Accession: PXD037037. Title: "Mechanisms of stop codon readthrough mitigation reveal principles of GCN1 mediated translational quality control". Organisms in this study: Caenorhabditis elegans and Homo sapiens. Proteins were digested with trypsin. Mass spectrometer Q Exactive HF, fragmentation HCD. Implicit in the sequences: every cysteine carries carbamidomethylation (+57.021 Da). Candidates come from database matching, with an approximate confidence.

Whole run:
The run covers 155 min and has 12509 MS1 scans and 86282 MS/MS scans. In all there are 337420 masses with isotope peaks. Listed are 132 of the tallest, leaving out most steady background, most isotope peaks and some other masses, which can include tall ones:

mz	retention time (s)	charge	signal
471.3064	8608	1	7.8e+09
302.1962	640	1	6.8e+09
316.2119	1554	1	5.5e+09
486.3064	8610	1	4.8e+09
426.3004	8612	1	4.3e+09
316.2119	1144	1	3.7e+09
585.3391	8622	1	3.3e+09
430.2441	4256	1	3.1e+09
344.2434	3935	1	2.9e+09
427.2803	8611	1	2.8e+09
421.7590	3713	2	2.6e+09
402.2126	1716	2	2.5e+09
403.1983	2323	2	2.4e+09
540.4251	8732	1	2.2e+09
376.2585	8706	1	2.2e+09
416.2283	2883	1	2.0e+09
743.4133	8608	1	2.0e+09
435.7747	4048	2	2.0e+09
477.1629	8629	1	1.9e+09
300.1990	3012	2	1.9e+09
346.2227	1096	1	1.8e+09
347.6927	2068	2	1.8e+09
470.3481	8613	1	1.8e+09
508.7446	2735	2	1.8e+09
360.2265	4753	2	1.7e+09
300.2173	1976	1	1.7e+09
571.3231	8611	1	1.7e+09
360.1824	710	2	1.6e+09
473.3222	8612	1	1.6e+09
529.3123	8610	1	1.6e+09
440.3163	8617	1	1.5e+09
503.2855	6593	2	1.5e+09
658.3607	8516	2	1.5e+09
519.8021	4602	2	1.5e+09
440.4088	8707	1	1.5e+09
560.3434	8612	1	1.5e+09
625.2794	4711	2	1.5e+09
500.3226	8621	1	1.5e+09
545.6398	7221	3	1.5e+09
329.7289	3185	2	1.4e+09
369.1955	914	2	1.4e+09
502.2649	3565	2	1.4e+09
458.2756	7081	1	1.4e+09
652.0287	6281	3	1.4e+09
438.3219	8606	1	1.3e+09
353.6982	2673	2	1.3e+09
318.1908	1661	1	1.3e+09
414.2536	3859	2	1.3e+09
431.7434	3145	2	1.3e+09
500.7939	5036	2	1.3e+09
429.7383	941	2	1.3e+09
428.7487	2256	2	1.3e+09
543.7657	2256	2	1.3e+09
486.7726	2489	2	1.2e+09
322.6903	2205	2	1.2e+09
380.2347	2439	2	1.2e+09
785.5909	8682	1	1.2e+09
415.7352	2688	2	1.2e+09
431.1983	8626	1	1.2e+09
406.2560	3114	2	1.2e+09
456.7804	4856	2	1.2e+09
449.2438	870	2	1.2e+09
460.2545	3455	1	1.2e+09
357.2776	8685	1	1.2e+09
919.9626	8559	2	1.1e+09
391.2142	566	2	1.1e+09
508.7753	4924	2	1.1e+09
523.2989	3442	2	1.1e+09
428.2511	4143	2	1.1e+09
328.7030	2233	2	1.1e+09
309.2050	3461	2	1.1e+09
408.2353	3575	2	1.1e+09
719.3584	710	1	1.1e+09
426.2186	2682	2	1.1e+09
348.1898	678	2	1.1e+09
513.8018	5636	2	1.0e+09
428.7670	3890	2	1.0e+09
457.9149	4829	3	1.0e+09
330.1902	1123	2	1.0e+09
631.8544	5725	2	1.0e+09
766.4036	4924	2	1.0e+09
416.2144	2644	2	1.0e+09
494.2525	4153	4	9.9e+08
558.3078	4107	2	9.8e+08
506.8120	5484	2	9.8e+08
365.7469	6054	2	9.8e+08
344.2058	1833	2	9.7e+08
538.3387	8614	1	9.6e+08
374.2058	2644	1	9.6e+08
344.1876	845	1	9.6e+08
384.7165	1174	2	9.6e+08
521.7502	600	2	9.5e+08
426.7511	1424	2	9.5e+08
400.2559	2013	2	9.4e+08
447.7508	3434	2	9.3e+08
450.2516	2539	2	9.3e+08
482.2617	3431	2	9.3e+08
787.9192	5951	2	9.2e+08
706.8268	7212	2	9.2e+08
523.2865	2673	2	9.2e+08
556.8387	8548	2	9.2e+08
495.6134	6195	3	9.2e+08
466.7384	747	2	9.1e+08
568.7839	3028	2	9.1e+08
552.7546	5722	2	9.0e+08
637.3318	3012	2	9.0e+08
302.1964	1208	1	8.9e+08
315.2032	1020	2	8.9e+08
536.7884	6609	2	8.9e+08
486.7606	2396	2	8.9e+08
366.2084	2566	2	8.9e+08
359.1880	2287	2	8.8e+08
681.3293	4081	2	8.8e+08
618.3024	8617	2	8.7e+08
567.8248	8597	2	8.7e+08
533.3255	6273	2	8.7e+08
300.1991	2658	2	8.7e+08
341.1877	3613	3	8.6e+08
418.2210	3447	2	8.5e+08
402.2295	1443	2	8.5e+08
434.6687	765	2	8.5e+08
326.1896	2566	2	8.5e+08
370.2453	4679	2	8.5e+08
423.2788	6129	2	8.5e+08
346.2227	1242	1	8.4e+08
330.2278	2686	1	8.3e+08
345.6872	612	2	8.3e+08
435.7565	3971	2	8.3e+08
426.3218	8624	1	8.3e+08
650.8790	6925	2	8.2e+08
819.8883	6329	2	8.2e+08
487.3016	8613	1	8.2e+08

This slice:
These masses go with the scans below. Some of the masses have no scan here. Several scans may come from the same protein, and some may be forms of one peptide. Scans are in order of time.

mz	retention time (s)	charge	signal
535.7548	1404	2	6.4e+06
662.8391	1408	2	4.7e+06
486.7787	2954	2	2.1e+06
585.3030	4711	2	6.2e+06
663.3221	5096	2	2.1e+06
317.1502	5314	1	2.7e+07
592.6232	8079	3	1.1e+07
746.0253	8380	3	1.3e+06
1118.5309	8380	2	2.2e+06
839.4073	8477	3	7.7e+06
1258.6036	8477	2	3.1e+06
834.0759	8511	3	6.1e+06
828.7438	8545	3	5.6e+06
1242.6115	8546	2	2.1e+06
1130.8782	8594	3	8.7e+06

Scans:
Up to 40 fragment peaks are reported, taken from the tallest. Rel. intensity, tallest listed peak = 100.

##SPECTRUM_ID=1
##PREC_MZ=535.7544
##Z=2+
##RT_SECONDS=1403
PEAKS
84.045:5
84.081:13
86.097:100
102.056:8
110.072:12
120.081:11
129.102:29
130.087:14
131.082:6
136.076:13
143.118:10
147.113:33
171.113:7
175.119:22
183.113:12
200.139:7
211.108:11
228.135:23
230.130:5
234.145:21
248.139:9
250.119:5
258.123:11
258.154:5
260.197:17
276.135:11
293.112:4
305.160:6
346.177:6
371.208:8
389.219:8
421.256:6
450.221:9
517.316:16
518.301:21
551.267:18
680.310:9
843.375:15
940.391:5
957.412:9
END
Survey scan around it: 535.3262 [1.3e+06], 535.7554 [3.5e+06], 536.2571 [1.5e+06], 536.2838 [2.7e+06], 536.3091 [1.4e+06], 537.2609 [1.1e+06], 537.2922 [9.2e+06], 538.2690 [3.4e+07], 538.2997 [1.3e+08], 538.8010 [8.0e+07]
Likeliest peptide: INYETSESK (confidence 99%)
Assignments:
- immonium E-18, 84.045
- immonium K-17, 84.081
- immonium L/I, 86.097
- immonium E, 102.056
- y1-18, 129.102
- y1-17, 130.087
- immonium Y, 136.076
- y1, 147.113
- a2, 200.139
- b2-17, 211.108
- b2, 228.135
- y2, 234.145
- y5^2+, 276.135
- int YE, 293.112
- y4, 450.221
- y5, 551.267
- y6, 680.310
- y7, 843.375
- y8-17, 940.391
- y8, 957.412

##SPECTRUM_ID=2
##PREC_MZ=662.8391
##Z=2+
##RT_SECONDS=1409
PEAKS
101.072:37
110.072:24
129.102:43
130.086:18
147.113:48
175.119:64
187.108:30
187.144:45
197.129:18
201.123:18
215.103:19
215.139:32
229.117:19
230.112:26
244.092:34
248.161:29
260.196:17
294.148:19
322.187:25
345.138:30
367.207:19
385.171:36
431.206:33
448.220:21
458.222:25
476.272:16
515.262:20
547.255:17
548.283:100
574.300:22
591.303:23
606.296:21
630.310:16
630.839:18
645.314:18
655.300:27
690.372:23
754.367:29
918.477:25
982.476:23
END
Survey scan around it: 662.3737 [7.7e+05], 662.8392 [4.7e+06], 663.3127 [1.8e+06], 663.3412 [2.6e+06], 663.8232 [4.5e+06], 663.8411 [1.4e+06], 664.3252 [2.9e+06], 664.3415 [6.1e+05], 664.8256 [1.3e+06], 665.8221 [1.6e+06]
Likeliest peptide: LTQDIVSHHM[+15.9949]K (confidence 99%)
Assignments:
- immonium Q, 101.072
- immonium H, 110.072
- y1-18, 129.102
- y1-17, 130.086
- y1, 147.113
- a2, 187.144
- b2-18, 197.129
- b2, 215.139
- y2, 294.148
- int TQD, 345.138
- y3-64, 367.207
- y3, 431.206
- b4, 458.222
- y9-17^2+, 547.255
- y10-64^2+, 574.300
- y5-64, 591.303
- y10^2+, 606.296
- precursor-64^2+, 630.839
- y5, 655.300
- y6-64, 690.372
- y6, 754.367
- y8-64, 918.477
- y8, 982.476

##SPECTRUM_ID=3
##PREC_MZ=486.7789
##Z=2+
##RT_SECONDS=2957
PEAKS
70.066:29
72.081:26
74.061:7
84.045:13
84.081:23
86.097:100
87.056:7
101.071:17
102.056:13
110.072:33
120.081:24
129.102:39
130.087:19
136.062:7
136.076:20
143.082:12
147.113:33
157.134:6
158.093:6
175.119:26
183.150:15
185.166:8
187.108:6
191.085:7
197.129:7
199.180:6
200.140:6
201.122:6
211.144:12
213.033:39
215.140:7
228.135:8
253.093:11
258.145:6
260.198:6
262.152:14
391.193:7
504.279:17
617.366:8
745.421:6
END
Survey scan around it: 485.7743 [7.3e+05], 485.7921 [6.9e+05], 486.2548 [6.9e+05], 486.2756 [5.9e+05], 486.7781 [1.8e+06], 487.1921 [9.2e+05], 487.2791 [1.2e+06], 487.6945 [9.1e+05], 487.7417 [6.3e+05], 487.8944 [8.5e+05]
Likeliest peptide: LNQLIESR (confidence 99%)
Assignments:
- immonium E-18, 84.045
- immonium L/I, 86.097
- immonium N, 87.056
- immonium Q, 101.071
- immonium E, 102.056
- y1-17, 158.093
- y1, 175.119
- a2, 200.140
- b2, 228.135
- y2, 262.152
- y3, 391.193
- y4, 504.279
- y5, 617.366
- y6, 745.421

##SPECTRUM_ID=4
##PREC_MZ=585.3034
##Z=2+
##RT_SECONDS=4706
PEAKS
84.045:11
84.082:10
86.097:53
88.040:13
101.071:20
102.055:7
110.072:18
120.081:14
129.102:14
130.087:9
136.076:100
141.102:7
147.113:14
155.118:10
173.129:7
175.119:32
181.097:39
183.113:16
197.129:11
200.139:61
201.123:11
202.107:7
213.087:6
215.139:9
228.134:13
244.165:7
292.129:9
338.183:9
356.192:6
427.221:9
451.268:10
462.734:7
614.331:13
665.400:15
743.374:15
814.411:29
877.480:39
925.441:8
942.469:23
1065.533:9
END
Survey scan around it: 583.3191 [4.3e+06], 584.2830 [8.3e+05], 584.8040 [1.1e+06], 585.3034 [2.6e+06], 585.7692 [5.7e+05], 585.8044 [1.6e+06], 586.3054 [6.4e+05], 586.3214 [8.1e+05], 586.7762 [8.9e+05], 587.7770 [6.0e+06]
Likeliest peptide: NLQAEYLYR (confidence 99%)
Assignments:
- immonium E-18, 84.045
- immonium L/I, 86.097
- immonium Q, 101.071
- immonium E, 102.055
- immonium Y, 136.076
- y1, 175.119
- a2, 200.139
- b2, 228.134
- y2, 338.183
- b3, 356.192
- y3, 451.268
- y7-18^2+, 462.734
- y4, 614.331
- y5, 743.374
- y6, 814.411
- y7-17, 925.441
- y7, 942.469

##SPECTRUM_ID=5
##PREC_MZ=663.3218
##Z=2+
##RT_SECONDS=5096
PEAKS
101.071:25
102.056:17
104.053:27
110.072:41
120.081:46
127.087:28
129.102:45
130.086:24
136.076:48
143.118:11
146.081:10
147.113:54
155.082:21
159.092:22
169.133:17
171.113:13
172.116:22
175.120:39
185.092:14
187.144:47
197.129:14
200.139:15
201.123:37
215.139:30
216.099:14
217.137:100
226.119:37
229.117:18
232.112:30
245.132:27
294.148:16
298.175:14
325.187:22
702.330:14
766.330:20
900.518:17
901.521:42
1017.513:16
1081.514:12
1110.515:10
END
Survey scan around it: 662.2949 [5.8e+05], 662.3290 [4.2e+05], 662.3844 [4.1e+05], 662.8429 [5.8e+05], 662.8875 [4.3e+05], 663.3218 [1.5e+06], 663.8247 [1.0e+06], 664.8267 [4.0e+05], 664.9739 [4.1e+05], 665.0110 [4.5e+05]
Likeliest peptide: MLTTLVEDEM[+15.9949]K (confidence 65%)
Assignments:
- immonium E, 102.056
- immonium M, 104.053
- y1-18, 129.102
- y1-17, 130.086
- y1, 147.113
- a2, 217.137
- b2, 245.132
- y2, 294.148
- y6-64, 702.330
- y6, 766.330
- y9-64, 1017.513
- y9, 1081.514

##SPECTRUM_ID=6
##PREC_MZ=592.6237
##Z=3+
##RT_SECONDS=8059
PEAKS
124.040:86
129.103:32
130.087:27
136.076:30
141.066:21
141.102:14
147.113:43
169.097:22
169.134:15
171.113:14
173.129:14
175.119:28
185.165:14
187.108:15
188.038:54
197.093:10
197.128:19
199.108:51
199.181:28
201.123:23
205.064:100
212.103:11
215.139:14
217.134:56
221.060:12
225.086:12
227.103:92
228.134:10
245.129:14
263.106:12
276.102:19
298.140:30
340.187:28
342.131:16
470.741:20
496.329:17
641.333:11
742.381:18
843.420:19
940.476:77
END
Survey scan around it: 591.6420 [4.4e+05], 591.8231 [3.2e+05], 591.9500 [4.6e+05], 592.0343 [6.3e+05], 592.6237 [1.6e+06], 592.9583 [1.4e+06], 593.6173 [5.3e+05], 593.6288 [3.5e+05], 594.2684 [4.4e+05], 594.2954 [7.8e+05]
Likeliest peptide: unassigned

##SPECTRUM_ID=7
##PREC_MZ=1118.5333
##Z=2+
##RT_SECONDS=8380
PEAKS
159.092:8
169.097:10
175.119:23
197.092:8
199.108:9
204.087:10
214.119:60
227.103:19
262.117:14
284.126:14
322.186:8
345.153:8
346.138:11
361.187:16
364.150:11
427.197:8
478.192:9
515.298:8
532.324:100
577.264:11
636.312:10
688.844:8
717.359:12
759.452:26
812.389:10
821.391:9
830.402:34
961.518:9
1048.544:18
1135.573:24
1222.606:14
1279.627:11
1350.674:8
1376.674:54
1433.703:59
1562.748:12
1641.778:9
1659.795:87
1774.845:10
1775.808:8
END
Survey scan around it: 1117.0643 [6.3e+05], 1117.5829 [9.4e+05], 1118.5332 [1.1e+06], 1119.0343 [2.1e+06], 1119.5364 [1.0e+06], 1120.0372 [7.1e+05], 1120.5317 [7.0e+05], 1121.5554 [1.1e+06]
Likeliest peptide: VNFTDPEGPGSSSSDNIPLFR (confidence 99%)
Assignments:
- y1, 175.119
- b2-17, 197.092
- int PE-28, 199.108
- b2, 214.119
- int PE, 227.103
- int NF, 262.117
- int PEG, 284.126
- y2, 322.186
- int FTD-18, 346.138
- b3, 361.187
- int FTD, 364.150
- int NFTD, 478.192
- y4-17, 515.298
- y4, 532.324
- b5, 577.264
- y13^2+, 688.844
- y14^2+, 717.359
- y6, 759.452
- y16-18^2+, 821.391
- y16^2+, 830.402
- y8, 961.518
- y9, 1048.544
- y10, 1135.573
- y11, 1222.606
- y12, 1279.627
- y13, 1376.674
- y14, 1433.703
- y15, 1562.748
- y16-18, 1641.778
- y16, 1659.795

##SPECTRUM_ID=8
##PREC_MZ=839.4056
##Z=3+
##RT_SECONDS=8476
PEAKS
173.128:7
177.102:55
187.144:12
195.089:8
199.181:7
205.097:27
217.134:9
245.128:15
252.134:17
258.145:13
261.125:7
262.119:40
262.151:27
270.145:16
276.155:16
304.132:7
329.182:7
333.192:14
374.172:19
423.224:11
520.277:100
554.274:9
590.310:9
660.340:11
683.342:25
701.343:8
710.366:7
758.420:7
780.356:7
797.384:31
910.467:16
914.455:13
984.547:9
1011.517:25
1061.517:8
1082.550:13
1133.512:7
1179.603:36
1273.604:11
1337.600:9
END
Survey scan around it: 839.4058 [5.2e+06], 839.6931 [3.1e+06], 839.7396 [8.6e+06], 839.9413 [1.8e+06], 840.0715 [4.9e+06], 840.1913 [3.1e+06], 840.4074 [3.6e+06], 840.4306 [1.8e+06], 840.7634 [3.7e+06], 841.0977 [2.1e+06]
Likeliest peptide: GFGVM[+15.9949]LGHVFM[+15.9949]EPATINYPFEK (confidence 99%)
Assignments:
- a2, 177.102
- int GH, 195.089
- b2, 205.097
- int PF-28, 217.134
- int PF, 245.128
- int PAT-18, 252.134
- y2-18, 258.145
- int M[+15.9949]L, 261.125
- b3, 262.119
- int PAT, 270.145
- y2, 276.155
- int GVM[+15.9949], 304.132
- int TIN, 329.182
- int PFE, 374.172
- y3, 423.224
- y4, 520.277
- y10^2+, 590.310
- int PATINY, 660.340
- y5, 683.342
- y6-17, 780.356
- y6, 797.384
- y7, 910.467
- b9, 914.455
- y8, 1011.517
- b10, 1061.517
- y9, 1082.550
- y10, 1179.603
- b12-64, 1273.604
- b12, 1337.600

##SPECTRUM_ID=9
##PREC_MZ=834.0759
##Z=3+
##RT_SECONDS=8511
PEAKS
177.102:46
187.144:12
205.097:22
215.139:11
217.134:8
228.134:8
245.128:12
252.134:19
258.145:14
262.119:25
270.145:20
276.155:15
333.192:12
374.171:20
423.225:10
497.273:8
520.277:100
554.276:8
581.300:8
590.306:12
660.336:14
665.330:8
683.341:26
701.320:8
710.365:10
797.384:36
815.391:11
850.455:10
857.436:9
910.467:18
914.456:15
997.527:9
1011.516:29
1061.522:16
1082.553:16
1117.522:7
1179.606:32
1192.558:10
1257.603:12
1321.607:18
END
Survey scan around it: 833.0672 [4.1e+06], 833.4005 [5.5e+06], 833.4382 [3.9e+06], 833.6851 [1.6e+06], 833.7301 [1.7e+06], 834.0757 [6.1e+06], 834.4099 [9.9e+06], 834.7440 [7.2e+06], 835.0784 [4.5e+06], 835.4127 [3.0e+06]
Relative to scan 8, the neutral mass is about 15.99 Da lighter. The peaks in common include that scan's y4, y5, y6, y7, y8, y9, y10 and y10^2+. Moved by the same mass: scan 8's b12 to 1321.607.
Likeliest peptide: GFGVM[+15.9949]LGHVFMEPATINYPFEK (confidence 99%)
Assignments:
- a2, 177.102
- int TI-28, 187.144
- b2, 205.097
- int TI, 215.139
- int PF-28, 217.134
- int IN, 228.134
- int PF, 245.128
- int PAT-18, 252.134
- y2-18, 258.145
- b3, 262.119
- int PAT, 270.145
- y2, 276.155
- int PFE, 374.171
- y3, 423.225
- int PATIN, 497.273
- y4, 520.277
- y10-18^2+, 581.300
- y10^2+, 590.306
- int PATINY, 660.336
- y5-18, 665.330
- y5, 683.341
- y6, 797.384
- b8, 815.391
- b9-64, 850.455
- y7, 910.467
- b9, 914.456
- b10-64, 997.527
- y8, 1011.516
- b10, 1061.522
- y9, 1082.553
- y10, 1179.606
- b11, 1192.558
- b12-64, 1257.603
- b12, 1321.607

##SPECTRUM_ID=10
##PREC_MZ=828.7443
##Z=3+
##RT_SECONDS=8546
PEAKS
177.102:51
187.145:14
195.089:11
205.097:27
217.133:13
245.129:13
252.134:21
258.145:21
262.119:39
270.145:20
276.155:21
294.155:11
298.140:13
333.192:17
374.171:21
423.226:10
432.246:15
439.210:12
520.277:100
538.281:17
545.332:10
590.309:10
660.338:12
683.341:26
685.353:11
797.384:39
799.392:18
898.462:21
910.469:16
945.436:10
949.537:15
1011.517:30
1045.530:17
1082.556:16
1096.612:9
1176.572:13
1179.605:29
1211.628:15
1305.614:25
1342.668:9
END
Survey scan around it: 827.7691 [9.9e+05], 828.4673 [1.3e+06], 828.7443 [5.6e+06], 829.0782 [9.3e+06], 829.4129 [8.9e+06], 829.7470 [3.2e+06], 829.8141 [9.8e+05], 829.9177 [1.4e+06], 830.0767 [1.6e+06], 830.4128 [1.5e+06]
Relative to scan 9, the neutral mass is about 15.99 Da lighter. Shared peaks include that scan's y4, y5, y6, y7, y8, y9, y10 and y10^2+. Shifted by that mass: that scan's b8 to 799.392, b9 to 898.462, b10 to 1045.530, b11 to 1176.572, b12 to 1305.614.
Likeliest peptide: GFGVMLGHVFMEPATINYPFEK (confidence 99%)
Assignments:
- a2, 177.102
- int GH, 195.089
- b2, 205.097
- int PF-28, 217.133
- int PF, 245.129
- int PAT-18, 252.134
- y2-18, 258.145
- b3, 262.119
- int PAT, 270.145
- y2, 276.155
- int GHV, 294.155
- int EPA, 298.140
- int PFE, 374.171
- y3, 423.226
- int MLGH, 439.210
- y4, 520.277
- y10^2+, 590.309
- int PATINY, 660.338
- y5, 683.341
- y6, 797.384
- b8, 799.392
- b9, 898.462
- y7, 910.469
- y8, 1011.517
- b10, 1045.530
- y9, 1082.556
- b11, 1176.572
- y10, 1179.605
- b12, 1305.614

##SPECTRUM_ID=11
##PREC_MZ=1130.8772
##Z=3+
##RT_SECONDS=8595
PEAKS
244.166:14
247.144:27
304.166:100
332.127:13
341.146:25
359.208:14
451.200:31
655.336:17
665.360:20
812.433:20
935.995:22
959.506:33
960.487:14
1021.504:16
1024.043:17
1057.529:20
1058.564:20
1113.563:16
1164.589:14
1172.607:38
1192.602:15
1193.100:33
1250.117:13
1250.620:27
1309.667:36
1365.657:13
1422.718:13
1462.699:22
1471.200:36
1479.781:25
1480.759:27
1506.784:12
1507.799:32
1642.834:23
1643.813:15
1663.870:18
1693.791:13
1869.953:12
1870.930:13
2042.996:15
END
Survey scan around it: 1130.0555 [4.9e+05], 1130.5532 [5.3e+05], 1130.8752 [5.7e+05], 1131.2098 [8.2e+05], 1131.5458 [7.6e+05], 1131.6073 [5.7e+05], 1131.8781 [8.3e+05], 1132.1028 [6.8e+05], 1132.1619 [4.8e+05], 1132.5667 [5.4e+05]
Likeliest peptide: FVGM[+15.9949]PNETDGTLAGDLNYGLHNVFFTELFR (confidence 99%)
Assignments:
- b2, 247.144
- b3, 304.166
- int PNE, 341.146
- b4, 451.200
- y10^2+, 655.336
- y5, 665.360
- y6, 812.433
- y7, 959.506
- y17^2+, 1021.504
- y8, 1058.564
- y19^2+, 1113.563
- y9, 1172.607
- y21^2+, 1192.602
- y21^2+ isotope, 1193.100
- y22^2+, 1250.117
- y22^2+ isotope, 1250.620
- y10, 1309.667
- y12, 1479.781
- y13, 1642.834
- y15, 1869.953

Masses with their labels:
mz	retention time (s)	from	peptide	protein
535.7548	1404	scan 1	INYETSESK	rnp-7
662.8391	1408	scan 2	LTQDIVSHHM[+15.9949]K	rpn-1
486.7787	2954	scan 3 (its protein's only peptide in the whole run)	LNQLIESR	rgr-1 (rests on one peptide)
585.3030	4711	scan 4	NLQAEYLYR	ndus-8
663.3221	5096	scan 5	MLTTLVEDEM[+15.9949]K (uncertain)	rpn-1, if the peptide is right
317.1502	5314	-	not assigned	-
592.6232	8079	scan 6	not assigned	-
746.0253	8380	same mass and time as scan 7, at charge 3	VNFTDPEGPGSSSSDNIPLFR	dkf-1
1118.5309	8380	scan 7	VNFTDPEGPGSSSSDNIPLFR	dkf-1
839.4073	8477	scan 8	GFGVM[+15.9949]LGHVFM[+15.9949]EPATINYPFEK	ndus-8
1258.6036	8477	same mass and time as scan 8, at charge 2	GFGVM[+15.9949]LGHVFM[+15.9949]EPATINYPFEK	ndus-8
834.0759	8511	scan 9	GFGVM[+15.9949]LGHVFMEPATINYPFEK	ndus-8
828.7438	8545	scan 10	GFGVMLGHVFMEPATINYPFEK	ndus-8
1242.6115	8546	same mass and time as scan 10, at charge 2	GFGVMLGHVFMEPATINYPFEK	ndus-8
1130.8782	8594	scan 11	FVGM[+15.9949]PNETDGTLAGDLNYGLHNVFFTELFR	ndus-8

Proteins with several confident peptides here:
- Scans 4, 8, 9, 10 and 11: 3 peptides of Probable NADH dehydrogenase [ubiquinone] iron-sulfur protein 8, mitochondrial (ndus-8, Q22619). These scans cover residues 39-90 and 204-212 of its 212 residues.